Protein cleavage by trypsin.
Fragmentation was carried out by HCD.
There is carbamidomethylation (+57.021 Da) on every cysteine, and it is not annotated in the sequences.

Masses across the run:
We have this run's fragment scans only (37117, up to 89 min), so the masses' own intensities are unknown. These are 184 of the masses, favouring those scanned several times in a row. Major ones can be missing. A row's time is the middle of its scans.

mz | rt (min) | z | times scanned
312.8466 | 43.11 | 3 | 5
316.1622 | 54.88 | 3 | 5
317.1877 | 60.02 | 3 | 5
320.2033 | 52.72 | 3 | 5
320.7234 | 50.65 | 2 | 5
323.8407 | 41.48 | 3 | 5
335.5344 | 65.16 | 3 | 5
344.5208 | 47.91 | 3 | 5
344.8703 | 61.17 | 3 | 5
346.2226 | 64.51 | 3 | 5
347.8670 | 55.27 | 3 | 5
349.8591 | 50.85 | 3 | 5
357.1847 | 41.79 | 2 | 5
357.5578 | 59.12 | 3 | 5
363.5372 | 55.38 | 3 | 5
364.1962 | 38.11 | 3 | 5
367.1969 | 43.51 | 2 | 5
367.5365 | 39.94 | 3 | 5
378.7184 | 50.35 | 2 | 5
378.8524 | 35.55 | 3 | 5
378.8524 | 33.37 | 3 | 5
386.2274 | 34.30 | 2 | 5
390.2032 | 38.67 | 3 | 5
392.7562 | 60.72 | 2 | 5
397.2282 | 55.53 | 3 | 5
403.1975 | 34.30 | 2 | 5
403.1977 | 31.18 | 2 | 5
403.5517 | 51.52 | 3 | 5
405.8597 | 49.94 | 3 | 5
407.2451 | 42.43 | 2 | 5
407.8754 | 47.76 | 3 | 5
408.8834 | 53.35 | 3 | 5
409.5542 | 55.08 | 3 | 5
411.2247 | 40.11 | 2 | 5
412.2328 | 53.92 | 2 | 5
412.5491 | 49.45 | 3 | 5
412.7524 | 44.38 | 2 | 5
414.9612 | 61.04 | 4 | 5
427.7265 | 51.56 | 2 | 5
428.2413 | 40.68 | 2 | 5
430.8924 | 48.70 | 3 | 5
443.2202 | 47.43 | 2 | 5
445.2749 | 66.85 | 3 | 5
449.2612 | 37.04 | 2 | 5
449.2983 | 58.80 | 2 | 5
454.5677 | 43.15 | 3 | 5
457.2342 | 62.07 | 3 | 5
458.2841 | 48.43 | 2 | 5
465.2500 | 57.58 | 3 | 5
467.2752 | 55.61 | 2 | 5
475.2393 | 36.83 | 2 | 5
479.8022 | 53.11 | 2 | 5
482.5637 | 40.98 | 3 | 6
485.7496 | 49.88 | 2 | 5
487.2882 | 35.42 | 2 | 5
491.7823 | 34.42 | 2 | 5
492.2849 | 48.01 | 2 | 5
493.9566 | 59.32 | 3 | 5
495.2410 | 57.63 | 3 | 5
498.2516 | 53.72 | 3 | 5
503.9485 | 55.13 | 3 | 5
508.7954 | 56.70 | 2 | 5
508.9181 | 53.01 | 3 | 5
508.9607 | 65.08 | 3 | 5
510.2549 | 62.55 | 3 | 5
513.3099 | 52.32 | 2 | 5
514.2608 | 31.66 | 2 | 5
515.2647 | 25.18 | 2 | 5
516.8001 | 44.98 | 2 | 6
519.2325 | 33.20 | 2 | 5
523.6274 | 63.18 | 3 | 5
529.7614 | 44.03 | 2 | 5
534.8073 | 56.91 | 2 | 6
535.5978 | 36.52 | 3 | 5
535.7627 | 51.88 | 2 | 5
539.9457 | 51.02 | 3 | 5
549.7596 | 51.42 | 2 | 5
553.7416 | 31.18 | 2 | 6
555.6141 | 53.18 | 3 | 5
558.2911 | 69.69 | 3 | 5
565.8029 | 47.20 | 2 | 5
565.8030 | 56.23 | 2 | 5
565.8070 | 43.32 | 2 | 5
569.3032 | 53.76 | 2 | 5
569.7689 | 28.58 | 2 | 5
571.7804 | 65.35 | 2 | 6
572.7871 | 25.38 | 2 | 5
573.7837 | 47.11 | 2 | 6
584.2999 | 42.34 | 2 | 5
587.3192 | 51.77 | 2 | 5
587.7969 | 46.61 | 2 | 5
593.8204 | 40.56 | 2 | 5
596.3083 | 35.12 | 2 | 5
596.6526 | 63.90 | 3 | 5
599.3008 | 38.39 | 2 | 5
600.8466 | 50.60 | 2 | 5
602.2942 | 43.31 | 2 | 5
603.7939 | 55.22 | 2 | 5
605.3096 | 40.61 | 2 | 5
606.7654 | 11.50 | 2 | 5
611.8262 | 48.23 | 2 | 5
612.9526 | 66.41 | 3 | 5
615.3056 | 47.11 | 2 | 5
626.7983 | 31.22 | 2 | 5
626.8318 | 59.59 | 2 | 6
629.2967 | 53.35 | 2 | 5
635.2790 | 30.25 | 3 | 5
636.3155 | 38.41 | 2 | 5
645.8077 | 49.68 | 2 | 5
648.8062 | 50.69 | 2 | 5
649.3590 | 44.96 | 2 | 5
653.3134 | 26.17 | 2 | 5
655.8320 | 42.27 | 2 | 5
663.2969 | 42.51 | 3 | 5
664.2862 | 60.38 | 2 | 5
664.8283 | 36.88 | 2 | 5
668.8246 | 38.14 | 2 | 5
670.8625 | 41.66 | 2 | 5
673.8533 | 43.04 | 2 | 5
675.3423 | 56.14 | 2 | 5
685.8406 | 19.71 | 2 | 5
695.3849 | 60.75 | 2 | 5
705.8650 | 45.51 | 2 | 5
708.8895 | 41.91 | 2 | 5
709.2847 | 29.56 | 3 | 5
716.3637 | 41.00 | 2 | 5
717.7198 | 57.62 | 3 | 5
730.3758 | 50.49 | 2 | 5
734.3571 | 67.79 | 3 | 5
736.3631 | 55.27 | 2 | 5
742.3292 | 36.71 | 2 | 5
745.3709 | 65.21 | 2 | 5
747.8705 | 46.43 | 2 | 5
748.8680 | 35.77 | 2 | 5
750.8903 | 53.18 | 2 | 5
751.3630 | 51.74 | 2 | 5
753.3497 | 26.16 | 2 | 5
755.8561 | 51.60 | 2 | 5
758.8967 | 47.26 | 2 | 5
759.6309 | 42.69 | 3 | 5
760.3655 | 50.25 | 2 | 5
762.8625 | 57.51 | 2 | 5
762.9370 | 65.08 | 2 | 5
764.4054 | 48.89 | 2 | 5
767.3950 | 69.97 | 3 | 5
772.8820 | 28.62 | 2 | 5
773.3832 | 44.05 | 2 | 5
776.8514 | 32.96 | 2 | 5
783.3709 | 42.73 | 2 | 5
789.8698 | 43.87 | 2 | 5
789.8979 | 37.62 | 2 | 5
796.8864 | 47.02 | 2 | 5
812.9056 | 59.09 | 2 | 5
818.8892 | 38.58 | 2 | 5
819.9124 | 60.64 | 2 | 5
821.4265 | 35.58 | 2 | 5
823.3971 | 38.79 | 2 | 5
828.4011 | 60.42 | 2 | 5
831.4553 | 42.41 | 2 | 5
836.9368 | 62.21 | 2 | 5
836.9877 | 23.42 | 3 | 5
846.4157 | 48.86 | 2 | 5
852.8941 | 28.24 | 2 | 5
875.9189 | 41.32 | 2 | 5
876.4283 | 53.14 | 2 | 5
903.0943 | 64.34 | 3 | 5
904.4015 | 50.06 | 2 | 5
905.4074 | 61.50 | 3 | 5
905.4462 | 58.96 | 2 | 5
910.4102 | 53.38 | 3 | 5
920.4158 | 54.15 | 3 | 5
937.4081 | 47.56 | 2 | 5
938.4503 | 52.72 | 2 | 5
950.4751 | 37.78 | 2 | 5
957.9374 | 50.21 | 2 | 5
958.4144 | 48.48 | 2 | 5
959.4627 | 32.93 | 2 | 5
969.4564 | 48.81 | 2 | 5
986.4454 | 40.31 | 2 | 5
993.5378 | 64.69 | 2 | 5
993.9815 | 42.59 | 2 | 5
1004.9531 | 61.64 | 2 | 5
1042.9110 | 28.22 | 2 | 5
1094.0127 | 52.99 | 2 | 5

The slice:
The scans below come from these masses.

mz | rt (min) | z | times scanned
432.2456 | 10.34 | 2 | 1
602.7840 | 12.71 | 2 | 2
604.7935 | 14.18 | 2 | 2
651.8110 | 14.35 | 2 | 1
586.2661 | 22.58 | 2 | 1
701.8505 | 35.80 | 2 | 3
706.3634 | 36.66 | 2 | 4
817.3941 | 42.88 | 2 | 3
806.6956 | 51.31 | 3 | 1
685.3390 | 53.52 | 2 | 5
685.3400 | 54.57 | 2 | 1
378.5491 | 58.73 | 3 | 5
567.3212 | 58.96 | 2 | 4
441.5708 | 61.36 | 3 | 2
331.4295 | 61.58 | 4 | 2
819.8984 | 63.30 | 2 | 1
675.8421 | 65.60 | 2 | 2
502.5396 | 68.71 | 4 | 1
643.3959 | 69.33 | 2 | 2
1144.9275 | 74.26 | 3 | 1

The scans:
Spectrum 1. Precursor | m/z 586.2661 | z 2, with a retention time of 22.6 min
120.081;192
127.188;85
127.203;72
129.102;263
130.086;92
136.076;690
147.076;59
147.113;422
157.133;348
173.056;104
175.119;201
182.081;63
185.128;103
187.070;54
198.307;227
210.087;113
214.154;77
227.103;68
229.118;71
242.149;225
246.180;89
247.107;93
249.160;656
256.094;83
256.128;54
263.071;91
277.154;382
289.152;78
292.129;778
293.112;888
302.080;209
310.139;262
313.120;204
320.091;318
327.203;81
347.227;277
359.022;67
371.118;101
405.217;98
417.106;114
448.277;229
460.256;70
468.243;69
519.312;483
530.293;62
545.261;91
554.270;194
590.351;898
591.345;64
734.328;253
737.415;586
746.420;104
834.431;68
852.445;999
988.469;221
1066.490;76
Annotated peaks:
mz,ion
147.113,y1
246.180,y2
347.227,y3
448.277,y4
519.312,y5
590.351,y6
737.415,y7
852.445,y8
173.056,b2
320.091,b3
129.102,y1-H2O
130.086,y1-NH3
834.431,y8-H2O
256.094,b3-CH4SO
302.080,b3-H2O
371.118,b4-CH4SO
417.106,b4-H2O
554.270,parent-CH4SO++
120.081,immonium F
Putative IDs:
- DGM(+15.99)DFAATTVK | very high, 99%

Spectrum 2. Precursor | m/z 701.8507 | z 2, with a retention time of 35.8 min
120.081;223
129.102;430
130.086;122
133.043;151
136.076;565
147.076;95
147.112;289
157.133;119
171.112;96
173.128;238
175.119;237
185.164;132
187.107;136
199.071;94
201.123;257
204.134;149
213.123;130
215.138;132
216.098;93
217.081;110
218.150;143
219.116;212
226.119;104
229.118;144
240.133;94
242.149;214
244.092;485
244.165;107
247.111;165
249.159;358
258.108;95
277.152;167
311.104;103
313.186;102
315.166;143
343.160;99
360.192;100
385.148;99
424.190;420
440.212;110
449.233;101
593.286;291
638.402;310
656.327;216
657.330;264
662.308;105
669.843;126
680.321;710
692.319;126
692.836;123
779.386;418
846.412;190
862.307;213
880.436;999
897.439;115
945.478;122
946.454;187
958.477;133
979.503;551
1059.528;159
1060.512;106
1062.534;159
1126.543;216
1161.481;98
Annotated peaks:
mz,ion
147.112,y1
449.233,y5
593.286,y7
680.321,y8
779.386,y9
880.436,y10
979.503,y11
1126.543,y12
277.152,b2
424.190,b3
129.102,y1-H2O
130.086,y1-NH3
662.308,y8-H2O
1062.534,y12-CH4SO
360.192,b3-CH4SO
249.159,a2
669.843,parent-CH4SO++
692.836,parent-H2O++
173.128,int. VT-CO
187.107,int. VS
201.123,int. VT
216.098,int. GGT
219.116,int. M(+15.99)V-CO
247.111,int. M(+15.99)V
311.104,int. YM(+15.99)
136.076,immonium Y
Putative IDs:
- LYM(+15.99)VTVSGSGGTSK | moderate, 75%
- other | very low, 25%

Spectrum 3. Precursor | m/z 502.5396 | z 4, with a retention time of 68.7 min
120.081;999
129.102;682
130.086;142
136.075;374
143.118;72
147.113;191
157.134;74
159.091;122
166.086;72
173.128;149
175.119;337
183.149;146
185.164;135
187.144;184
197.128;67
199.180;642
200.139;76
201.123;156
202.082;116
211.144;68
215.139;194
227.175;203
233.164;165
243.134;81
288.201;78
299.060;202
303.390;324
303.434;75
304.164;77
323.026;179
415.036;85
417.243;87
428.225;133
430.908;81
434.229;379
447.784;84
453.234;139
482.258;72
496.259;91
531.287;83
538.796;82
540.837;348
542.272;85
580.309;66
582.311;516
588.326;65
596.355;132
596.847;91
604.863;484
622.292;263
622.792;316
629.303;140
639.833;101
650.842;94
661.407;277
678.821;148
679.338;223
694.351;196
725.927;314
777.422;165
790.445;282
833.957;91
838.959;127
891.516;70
Annotated peaks:
mz,ion
175.119,y1
447.784,y8++
540.837,y10++
604.863,y11++
661.407,y12++
725.927,y13++
790.445,y14++
833.957,y15++
227.175,b2
596.355,y11-NH3++
199.180,a2
Putative IDs:
- LINSEEIQSVIRPAGPKR | very high, 99%

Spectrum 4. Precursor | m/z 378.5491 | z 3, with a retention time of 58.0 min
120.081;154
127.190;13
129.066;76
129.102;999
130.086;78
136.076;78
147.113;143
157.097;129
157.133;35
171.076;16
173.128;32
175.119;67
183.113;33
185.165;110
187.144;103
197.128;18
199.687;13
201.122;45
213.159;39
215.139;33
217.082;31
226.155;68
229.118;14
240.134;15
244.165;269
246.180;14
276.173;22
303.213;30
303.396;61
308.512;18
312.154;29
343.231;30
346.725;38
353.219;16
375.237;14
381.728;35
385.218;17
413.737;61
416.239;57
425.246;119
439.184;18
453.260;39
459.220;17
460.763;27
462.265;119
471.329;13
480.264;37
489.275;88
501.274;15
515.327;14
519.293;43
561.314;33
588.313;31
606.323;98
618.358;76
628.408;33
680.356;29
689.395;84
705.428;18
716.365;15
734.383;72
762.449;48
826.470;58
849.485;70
Annotated peaks:
mz,ion
147.113,y1
244.165,y2
343.231,y3
471.329,y4
705.428,y6
353.219,y6++
762.449,y7
381.728,y7++
849.485,y8
425.246,y8++
460.763,y9++
489.275,y10++
157.097,b2
130.086,y1-NH3
226.155,y2-H2O
416.239,y8-H2O++
480.264,y10-H2O++
129.102,a2
129.066,int. GA
197.128,int. VP
276.173,int. FK
375.237,int. FKV
120.081,immonium F
Putative IDs:
- GVGASGSFKVPK | very high, 99%

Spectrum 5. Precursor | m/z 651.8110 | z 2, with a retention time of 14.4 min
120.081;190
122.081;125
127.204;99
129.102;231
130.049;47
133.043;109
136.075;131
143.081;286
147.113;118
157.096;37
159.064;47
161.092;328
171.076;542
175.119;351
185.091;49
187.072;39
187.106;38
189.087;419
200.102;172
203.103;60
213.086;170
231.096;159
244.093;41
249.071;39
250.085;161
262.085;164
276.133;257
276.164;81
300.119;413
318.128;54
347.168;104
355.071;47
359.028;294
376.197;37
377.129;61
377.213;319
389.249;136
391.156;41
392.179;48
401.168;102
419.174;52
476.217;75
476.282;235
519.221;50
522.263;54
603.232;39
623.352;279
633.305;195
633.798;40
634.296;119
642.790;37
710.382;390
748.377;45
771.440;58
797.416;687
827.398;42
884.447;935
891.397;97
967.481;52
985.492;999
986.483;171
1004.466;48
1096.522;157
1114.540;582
Annotated peaks:
mz,ion
175.119,y1
276.164,y2
377.213,y3
476.282,y4
623.352,y5
710.382,y6
797.416,y7
884.447,y8
985.492,y9
231.096,b2
318.128,b3
419.174,b4
967.481,y9-H2O
213.086,b2-H2O
300.119,b3-H2O
401.168,b4-H2O
203.103,a2
161.092,int. ST-CO
171.076,int. ST-H2O
189.087,int. ST
120.081,immonium F
Putative IDs:
- TESTSSSFVTTR | moderate, 75%
- other | very low, 25%

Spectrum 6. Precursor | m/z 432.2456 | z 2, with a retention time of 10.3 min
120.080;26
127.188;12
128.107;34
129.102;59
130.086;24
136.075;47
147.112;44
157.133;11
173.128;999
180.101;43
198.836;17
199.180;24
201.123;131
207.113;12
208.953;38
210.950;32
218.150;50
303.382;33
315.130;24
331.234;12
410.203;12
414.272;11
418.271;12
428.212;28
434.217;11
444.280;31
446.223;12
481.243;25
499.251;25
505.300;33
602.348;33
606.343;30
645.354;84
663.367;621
Annotated peaks:
mz,ion
147.112,y1
218.150,y2
331.234,y3
418.271,y4
505.300,y5
606.343,y6
663.367,y7
201.123,b2
446.223,b5
129.102,y1-H2O
130.086,y1-NH3
645.354,y7-H2O
428.212,b5-H2O
173.128,a2
Putative IDs:
- SIGTSSLAK | very high, 99%

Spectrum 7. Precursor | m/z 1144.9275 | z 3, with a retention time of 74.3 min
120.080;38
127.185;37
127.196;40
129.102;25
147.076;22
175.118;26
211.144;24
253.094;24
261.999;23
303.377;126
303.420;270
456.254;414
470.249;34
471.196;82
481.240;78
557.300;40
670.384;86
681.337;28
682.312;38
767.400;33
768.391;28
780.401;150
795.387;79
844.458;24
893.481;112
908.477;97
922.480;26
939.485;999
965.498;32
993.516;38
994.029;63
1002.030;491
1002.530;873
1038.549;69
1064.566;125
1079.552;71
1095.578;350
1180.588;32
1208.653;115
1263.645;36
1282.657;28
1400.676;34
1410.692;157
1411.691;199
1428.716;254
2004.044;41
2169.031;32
Annotated peaks:
mz,ion
175.118,y1
456.254,y4
557.300,y5
670.384,y6
939.485,y9
470.249,y9++
1038.549,y10
1095.578,y11
1208.653,y12
2004.044,y21
1002.530,y21++
471.196,b4
681.337,b6
780.401,b7
893.481,b8
1079.552,b10
1180.588,b11
1428.716,b13
767.400,y7-H2O
768.391,y7-NH3
993.516,y21-H2O++
994.029,y21-NH3++
1263.645,b12-H2O
1410.692,b13-H2O
211.144,int. PL
253.094,int. HD
120.080,immonium F
1411.691,b13-H2O iso1
Putative IDs:
- FAHDPLVLGETTFPATGQGNGLLGVPGDLTPPSR at M+1 | high, 90%

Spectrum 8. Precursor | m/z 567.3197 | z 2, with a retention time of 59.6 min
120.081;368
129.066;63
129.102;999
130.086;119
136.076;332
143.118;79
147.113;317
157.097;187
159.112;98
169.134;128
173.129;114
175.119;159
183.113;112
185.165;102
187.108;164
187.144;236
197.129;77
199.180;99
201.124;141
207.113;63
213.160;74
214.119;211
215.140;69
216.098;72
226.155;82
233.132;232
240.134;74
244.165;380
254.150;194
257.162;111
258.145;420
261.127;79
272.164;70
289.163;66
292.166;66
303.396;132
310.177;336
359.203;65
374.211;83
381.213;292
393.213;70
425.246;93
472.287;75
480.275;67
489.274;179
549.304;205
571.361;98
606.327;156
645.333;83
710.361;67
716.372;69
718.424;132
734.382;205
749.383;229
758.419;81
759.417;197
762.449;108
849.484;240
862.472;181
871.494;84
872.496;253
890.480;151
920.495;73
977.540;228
The same neutral mass as scan 4, in a different charge state, but 2 min later. The peaks in common include scan 4's b2, y1, y2, y7, y8, y8++ and y10++.
Annotated peaks:
mz,ion
147.113,y1
244.165,y2
762.449,y7
849.484,y8
425.246,y8++
977.540,y10
489.274,y10++
157.097,b2
214.119,b3
890.480,b10
130.086,y1-NH3
226.155,y2-H2O
129.102,a2
216.098,int. GAS
120.081,immonium F
Putative IDs:
- GVGASGSFKVPK | very high, 99%

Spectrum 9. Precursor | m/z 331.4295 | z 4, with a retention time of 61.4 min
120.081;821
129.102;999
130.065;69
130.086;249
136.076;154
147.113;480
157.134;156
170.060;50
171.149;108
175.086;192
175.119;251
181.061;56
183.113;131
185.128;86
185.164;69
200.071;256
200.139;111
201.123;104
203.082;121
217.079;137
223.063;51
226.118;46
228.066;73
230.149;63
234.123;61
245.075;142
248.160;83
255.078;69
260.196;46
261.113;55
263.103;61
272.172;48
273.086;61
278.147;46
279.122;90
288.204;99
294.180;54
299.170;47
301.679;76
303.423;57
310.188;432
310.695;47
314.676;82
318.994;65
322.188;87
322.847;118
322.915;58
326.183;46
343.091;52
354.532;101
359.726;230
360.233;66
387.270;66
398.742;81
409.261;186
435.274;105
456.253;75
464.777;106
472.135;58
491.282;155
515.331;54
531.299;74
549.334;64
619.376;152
Annotated peaks:
mz,ion
147.113,y1
248.160,y2
491.282,y4
619.376,y5
359.726,y6++
409.261,y7++
531.299,y9++
354.532,y9+++
129.102,y1-H2O
130.086,y1-NH3
230.149,y2-H2O
301.679,y5-NH3++
464.777,y8-H2O++
234.123,a2
120.081,immonium F
Putative IDs:
- NFDEVVKDKTK | very high, 99%

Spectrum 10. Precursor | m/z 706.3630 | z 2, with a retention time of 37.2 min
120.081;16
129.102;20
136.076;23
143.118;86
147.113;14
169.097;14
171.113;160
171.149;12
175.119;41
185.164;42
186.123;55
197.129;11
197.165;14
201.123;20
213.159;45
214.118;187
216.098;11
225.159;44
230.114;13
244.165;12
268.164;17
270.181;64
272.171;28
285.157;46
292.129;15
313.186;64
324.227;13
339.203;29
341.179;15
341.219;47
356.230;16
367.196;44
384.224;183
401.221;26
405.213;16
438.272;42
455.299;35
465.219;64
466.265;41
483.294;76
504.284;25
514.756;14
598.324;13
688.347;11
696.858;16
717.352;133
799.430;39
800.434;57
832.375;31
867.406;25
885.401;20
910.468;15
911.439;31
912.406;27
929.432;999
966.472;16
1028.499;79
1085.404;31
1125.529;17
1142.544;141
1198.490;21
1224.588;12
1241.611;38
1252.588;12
Annotated peaks:
mz,ion
175.119,y1
717.352,y6
832.375,y7
929.432,y8
465.219,y8++
1028.499,y9
514.756,y9++
1142.544,y10
1241.611,y11
171.113,b2
270.181,b3
384.224,b4
483.294,b5
910.468,b9
912.406,y8-NH3
1224.588,y11-NH3
367.196,b4-NH3
466.265,b5-NH3
143.118,a2
356.230,a4
455.299,a5
186.123,int. VN-CO
197.129,int. VP
214.118,int. VN
216.098,int. TN
313.186,int. VVN
Putative IDs:
- AVVNVPDTNTPER | very high, 99%

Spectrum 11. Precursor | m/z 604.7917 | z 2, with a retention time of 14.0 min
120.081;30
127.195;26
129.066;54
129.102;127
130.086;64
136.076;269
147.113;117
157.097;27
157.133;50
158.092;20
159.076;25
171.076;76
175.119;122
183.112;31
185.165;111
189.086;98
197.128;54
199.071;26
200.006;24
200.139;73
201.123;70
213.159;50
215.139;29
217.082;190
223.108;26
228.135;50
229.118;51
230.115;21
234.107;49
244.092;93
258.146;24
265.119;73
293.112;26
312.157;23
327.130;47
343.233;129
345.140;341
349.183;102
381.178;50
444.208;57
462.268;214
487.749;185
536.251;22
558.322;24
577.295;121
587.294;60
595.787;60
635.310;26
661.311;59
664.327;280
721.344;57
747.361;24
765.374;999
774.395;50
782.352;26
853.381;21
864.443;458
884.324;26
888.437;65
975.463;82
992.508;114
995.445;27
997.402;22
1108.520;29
Annotated peaks:
mz,ion
175.119,y1
349.183,y3
462.268,y4
577.295,y5
664.327,y6
765.374,y7
864.443,y8
992.508,y9
217.082,b2
345.140,b3
444.208,b4
158.092,y1-NH3
747.361,y7-H2O
487.749,y9-H2O++
199.071,b2-H2O
327.130,b3-H2O
189.086,a2
595.787,parent-H2O++
183.112,int. VT-H2O
200.139,int. QV-CO
201.123,int. VT
228.135,int. QV
229.118,int. DL
244.092,int. DQ
Putative IDs:
- TDQVTSDLSSR | very high, 99%

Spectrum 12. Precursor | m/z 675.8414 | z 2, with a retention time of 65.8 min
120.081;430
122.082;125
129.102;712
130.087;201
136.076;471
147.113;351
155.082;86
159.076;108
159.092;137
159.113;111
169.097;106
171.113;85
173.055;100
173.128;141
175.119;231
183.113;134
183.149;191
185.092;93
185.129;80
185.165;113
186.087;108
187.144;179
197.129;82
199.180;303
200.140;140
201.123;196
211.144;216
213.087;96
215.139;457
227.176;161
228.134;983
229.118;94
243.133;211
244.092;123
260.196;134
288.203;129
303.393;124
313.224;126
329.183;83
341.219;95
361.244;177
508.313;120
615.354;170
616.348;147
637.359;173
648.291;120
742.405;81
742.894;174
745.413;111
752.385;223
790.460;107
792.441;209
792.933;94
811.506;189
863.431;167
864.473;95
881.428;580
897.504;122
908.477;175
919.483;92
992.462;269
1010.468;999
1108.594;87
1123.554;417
Annotated peaks:
mz,ion
147.113,y1
260.196,y2
361.244,y3
508.313,y4
637.359,y5
752.385,y6
881.428,y7
1010.468,y8
1123.554,y9
228.134,b3
341.219,b4
129.102,y1-H2O
130.087,y1-NH3
992.462,y8-H2O
200.140,a3
313.224,a4
171.113,int. GL
187.144,int. TL-CO
197.129,int. TL-H2O
199.180,int. LL-CO
215.139,int. TL
227.176,int. LL
243.133,int. LE
120.081,immonium F
Putative IDs:
- GGLLEEDEFTLK | very high, 99%

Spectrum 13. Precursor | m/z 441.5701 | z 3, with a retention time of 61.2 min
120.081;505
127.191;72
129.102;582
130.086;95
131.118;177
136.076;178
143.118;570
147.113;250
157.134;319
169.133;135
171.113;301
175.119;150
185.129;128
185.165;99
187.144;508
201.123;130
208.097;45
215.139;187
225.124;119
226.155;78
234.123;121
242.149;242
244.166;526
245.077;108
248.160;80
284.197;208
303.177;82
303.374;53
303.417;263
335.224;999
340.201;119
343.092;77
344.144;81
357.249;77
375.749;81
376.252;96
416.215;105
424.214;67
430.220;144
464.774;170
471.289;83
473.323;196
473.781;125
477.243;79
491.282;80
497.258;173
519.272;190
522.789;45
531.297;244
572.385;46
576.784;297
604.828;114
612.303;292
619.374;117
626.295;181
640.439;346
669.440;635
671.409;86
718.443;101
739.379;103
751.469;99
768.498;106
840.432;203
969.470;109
Same neutral mass as scan 9, at another charge and at about the same time. The peaks in common include that scan's y1, y2, y4, y5 and y9++.
Annotated peaks:
mz,ion
147.113,y1
248.160,y2
376.252,y3
491.282,y4
619.374,y5
718.443,y6
473.781,y8++
531.297,y9++
604.828,y10++
129.102,y1-H2O
130.086,y1-NH3
464.774,y8-H2O++
234.123,a2
120.081,immonium F
Putative IDs:
- NFDEVVKDKTK | very high, 99%

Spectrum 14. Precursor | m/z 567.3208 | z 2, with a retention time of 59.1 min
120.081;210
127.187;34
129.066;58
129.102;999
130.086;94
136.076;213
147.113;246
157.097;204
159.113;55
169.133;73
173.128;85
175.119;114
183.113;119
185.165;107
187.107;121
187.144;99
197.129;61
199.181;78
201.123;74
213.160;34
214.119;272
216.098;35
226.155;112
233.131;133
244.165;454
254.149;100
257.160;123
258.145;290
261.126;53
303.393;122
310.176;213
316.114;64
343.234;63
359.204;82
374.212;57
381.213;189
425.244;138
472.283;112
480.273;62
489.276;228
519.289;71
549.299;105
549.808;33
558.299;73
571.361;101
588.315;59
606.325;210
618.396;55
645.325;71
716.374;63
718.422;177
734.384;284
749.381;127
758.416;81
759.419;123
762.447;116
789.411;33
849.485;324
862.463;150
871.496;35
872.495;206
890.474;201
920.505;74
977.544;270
Same neutral mass as scan 4, in a different charge state. Recurring here: that scan's b2, y1, y2, y3, y7, y8, y8++ and y10++.
Annotated peaks:
mz,ion
147.113,y1
244.165,y2
343.234,y3
618.396,y5
762.447,y7
849.485,y8
425.244,y8++
920.505,y9
977.544,y10
489.276,y10++
157.097,b2
214.119,b3
890.474,b10
130.086,y1-NH3
226.155,y2-H2O
480.273,y10-H2O++
129.102,a2
129.066,int. GA
169.133,int. VP-CO
197.129,int. VP
216.098,int. GAS
120.081,immonium F
Putative IDs:
- GVGASGSFKVPK | very high, 99%

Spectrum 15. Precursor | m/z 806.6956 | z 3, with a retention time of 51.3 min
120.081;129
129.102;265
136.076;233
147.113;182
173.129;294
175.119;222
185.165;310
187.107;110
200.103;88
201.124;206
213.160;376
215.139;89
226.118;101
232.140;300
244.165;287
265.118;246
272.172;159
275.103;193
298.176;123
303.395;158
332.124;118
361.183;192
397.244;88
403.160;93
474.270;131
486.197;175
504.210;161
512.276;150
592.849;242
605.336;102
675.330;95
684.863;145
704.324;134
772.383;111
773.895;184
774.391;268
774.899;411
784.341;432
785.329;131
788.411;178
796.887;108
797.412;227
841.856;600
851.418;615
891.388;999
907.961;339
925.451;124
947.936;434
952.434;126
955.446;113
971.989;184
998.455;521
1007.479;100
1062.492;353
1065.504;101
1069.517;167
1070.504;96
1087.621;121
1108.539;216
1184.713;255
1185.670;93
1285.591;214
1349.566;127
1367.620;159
Annotated peaks:
mz,ion
175.119,y1
704.324,y13++
784.341,y14++
841.856,y15++
891.388,y16++
947.936,y17++
998.455,y18++
1062.492,y20++
275.103,b2-H2O
332.124,b3-H2O
403.160,b4-H2O
504.210,b5-H2O
265.118,a2
136.076,immonium Y
Putative IDs:
- EYGATIVDCGTSAEDREATSQR at M+2 | high, 90%

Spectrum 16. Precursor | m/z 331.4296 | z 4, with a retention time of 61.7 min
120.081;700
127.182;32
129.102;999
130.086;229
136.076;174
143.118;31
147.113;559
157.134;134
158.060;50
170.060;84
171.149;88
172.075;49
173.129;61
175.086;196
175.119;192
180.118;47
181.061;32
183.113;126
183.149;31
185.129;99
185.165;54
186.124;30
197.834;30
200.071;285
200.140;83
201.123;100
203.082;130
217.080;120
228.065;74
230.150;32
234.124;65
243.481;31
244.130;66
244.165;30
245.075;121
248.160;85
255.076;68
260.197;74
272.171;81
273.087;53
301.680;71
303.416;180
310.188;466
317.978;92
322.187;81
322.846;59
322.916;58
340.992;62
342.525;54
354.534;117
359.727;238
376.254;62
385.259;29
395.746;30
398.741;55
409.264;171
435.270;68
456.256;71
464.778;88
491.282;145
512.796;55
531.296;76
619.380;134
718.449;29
Same precursor as scan 9 and at about the same time. Shared peaks include that scan's y1, y2, y4, y5, y6++, y7++, y9++ and y9+++.
Annotated peaks:
mz,ion
147.113,y1
248.160,y2
376.254,y3
491.282,y4
619.380,y5
310.188,y5++
718.449,y6
359.727,y6++
409.264,y7++
531.296,y9++
354.534,y9+++
129.102,y1-H2O
130.086,y1-NH3
230.150,y2-H2O
180.118,y3-NH3++
301.680,y5-NH3++
464.778,y8-H2O++
234.124,a2
244.130,int. KD
245.075,int. DE
120.081,immonium F
Putative IDs:
- NFDEVVKDKTK | very high, 99%

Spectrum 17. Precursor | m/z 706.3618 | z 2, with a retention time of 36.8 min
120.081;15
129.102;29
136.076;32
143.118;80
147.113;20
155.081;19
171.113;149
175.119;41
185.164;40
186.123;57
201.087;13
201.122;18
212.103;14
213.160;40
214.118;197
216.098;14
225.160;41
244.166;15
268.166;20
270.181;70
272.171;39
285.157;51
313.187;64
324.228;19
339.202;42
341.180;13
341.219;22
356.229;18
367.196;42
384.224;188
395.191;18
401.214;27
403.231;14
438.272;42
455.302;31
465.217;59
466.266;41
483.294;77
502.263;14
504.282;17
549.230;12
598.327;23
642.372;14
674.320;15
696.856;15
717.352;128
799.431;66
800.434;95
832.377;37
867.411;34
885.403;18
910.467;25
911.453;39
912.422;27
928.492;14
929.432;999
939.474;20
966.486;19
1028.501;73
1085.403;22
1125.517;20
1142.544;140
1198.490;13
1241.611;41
The same precursor as scan 10 and at about the same time. The peaks in common include scan 10's y1, y6, y7, y8, y8++, y9, y10 and y11.
Annotated peaks:
mz,ion
175.119,y1
401.214,y3
502.263,y4
717.352,y6
832.377,y7
929.432,y8
465.217,y8++
1028.501,y9
1142.544,y10
1241.611,y11
171.113,b2
270.181,b3
384.224,b4
483.294,b5
910.467,b9
1125.517,y10-NH3
367.196,b4-NH3
466.266,b5-NH3
143.118,a2
356.229,a4
186.123,int. VN-CO
214.118,int. VN
216.098,int. TN
313.187,int. VVN
Putative IDs:
- AVVNVPDTNTPER | very high, 99%

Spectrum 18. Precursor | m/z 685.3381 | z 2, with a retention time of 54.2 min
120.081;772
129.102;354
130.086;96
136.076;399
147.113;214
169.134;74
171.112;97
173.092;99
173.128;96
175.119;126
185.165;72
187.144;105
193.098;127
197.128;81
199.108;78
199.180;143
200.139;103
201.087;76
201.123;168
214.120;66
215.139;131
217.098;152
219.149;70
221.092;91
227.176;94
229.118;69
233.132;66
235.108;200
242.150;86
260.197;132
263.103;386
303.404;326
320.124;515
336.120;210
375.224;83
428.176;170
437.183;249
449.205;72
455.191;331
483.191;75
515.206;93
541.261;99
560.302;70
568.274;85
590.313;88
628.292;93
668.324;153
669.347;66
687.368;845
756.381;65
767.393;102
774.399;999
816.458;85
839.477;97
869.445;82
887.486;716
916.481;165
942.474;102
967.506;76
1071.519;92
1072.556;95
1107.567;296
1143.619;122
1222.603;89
Annotated peaks:
mz,ion
147.113,y1
260.197,y2
375.224,y3
590.313,y5
687.368,y6
774.399,y7
887.486,y8
1107.567,y10
1222.603,y11
263.103,b2
320.124,b3
483.191,b4
129.102,y1-H2O
130.086,y1-NH3
235.108,a2
455.191,a4
173.128,int. LS-CO
193.098,int. GY-CO
201.123,int. LS
221.092,int. GY
229.118,int. DL
336.120,int. DGY
428.176,int. PSQD
449.205,int. DGYL
541.261,int. PSQDL
120.081,immonium F
136.076,immonium Y
Putative IDs:
- FDGYLSPSQDLK | very high, 99%

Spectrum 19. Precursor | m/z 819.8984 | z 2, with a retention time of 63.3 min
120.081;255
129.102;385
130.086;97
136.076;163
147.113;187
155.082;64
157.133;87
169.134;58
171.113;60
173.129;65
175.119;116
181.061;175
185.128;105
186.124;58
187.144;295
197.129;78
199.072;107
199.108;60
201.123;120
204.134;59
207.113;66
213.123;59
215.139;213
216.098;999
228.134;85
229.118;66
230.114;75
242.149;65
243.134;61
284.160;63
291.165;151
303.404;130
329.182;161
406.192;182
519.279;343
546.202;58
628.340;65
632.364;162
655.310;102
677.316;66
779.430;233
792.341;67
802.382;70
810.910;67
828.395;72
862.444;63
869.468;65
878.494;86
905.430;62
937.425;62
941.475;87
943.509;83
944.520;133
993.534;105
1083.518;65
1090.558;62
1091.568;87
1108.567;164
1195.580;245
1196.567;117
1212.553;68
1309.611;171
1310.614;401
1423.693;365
Annotated peaks:
mz,ion
147.113,y1
204.134,y2
291.165,y3
406.192,y4
519.279,y5
632.364,y6
779.430,y7
878.494,y8
993.534,y9
1108.567,y10
1195.580,y11
1310.614,y12
1423.693,y13
216.098,b2
329.182,b3
129.102,y1-H2O
130.086,y1-NH3
186.124,y2-H2O
1090.558,y10-H2O
199.072,b2-NH3
201.123,int. LD-CO
229.118,int. LD
242.149,int. QL
120.081,immonium F
Putative IDs:
- SQLDSN(+0.98)DVFILDSGK | very high, 99%

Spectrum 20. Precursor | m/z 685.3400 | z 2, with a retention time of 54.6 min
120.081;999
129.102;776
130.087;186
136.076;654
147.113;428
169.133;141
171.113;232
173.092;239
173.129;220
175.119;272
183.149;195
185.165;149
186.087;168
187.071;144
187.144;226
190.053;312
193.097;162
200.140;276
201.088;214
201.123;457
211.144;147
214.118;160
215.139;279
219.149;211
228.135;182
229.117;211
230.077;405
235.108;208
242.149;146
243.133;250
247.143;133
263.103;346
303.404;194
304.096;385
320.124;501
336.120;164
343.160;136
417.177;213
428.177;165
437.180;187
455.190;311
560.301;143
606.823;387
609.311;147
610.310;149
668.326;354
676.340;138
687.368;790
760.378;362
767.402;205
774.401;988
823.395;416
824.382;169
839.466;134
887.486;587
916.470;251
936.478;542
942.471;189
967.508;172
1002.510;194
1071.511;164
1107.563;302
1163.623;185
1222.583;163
The same precursor as scan 18 and at about the same time. The peaks in common include that scan's b2, b3, y1, y6, y7, y8 and y10.
Annotated peaks:
mz,ion
147.113,y1
687.368,y6
774.401,y7
887.486,y8
1107.563,y10
263.103,b2
320.124,b3
129.102,y1-H2O
130.087,y1-NH3
235.108,a2
336.120,int. DGY
428.177,int. PSQD
120.081,immonium F
136.076,immonium Y
Putative IDs:
- FDGYLSPSQDLK | high, 90%

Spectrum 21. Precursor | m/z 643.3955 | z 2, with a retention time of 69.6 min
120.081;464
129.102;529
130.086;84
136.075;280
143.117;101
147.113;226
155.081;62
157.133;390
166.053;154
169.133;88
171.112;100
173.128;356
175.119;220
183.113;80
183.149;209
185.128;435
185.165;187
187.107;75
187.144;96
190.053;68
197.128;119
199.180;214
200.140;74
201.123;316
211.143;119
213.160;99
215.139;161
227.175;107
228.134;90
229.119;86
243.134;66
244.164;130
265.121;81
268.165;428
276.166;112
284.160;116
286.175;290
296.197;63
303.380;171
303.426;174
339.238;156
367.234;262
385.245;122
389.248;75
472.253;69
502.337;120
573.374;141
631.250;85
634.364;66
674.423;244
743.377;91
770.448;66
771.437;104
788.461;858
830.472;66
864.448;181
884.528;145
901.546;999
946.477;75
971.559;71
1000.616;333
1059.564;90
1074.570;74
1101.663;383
Annotated peaks:
mz,ion
175.119,y1
276.166,y2
389.248,y3
502.337,y4
573.374,y5
674.423,y6
788.461,y7
901.546,y8
1000.616,y9
1101.663,y10
185.128,b2
286.175,b3
385.245,b4
770.448,y7-H2O
771.437,y7-NH3
884.528,y8-NH3
268.165,b3-H2O
367.234,b4-H2O
157.133,a2
173.128,int. TV-CO
183.113,int. TV-H2O
185.165,int. VL-CO
187.144,int. LT-CO
197.128,int. LT-H2O
199.180,int. LL-CO
200.140,int. LN-CO
201.123,int. TV
213.160,int. VL
215.139,int. LT
227.175,int. LL
228.134,int. LN
Putative IDs:
- ALTVLNTALLTR | very high, 99%

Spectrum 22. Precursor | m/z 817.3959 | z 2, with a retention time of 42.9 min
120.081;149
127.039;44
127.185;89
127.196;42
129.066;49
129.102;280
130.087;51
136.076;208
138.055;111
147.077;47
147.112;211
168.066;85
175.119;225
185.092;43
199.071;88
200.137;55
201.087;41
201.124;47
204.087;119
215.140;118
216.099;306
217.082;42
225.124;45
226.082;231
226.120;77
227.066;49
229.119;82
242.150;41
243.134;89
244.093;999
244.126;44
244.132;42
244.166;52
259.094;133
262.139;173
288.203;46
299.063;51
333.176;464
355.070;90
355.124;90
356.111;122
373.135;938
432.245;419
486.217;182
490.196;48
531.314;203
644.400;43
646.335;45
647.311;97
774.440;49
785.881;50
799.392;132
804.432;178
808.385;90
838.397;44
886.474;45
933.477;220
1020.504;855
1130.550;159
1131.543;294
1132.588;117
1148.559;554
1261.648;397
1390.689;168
Annotated peaks:
mz,ion
147.112,y1
262.139,y2
333.176,y3
432.245,y4
531.314,y5
644.400,y6
804.432,y7
933.477,y8
1020.504,y9
1148.559,y10
1261.648,y11
1390.689,y12
244.093,b2
373.135,b3
486.217,b4
129.102,y1-H2O
130.087,y1-NH3
244.132,y2-H2O
1130.550,y10-H2O
1131.543,y10-NH3
226.082,b2-H2O
227.066,b2-NH3
355.124,b3-H2O
356.111,b3-NH3
216.099,a2
808.385,parent-H2O++
199.071,int. SE-H2O
215.140,int. EL-CO
217.082,int. SE
225.124,int. EL-H2O
242.150,int. LQ
243.134,int. EL
259.094,int. EE
490.196,int. SECI
Putative IDs:
- NEELQSECIVVADK | very high, 99%

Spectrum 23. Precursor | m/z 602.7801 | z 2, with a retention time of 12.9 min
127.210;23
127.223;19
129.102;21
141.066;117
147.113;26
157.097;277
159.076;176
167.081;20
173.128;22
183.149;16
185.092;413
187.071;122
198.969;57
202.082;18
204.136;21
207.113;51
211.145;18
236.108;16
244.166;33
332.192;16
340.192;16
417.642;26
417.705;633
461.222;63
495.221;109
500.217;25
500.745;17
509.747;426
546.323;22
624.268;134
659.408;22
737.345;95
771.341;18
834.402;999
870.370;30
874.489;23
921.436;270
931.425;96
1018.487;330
Annotated peaks:
mz,ion
147.113,y1
495.221,y4
624.268,y5
737.345,y6
834.402,y7
417.705,y7++
921.436,y8
461.222,y8++
1018.487,y9
509.747,y9++
187.071,b2
870.370,b8
129.102,y1-H2O
500.745,y9-H2O++
159.076,a2
157.097,int. PS-CO
167.081,int. PS-H2O
183.149,int. PL-CO
185.092,int. PS
211.145,int. PL
500.217,int. PLEC
Putative IDs:
- GEPSPLECSTK | very high, 99%

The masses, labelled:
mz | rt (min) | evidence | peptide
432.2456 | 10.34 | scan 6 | SIGTSSLAK
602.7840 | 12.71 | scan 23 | GEPSPLECSTK
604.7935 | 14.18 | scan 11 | TDQVTSDLSSR
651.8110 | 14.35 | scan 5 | TESTSSSFVTTR (uncertain)
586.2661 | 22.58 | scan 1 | DGM(+15.99)DFAATTVK
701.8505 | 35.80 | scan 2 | LYM(+15.99)VTVSGSGGTSK (uncertain)
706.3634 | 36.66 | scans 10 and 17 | AVVNVPDTNTPER
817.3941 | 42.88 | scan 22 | NEELQSECIVVADK
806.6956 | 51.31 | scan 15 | EYGATIVDCGTSAEDREATSQR at M+2
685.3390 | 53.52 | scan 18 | FDGYLSPSQDLK
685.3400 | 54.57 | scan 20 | FDGYLSPSQDLK
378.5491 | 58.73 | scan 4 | GVGASGSFKVPK
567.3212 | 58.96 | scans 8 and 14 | GVGASGSFKVPK
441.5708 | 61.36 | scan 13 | NFDEVVKDKTK
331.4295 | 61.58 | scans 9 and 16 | NFDEVVKDKTK
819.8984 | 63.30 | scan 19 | SQLDSN(+0.98)DVFILDSGK
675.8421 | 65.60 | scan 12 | GGLLEEDEFTLK
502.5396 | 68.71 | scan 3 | LINSEEIQSVIRPAGPKR
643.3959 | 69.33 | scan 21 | ALTVLNTALLTR
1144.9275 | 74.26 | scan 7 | FAHDPLVLGETTFPATGQGNGLLGVPGDLTPPSR at M+1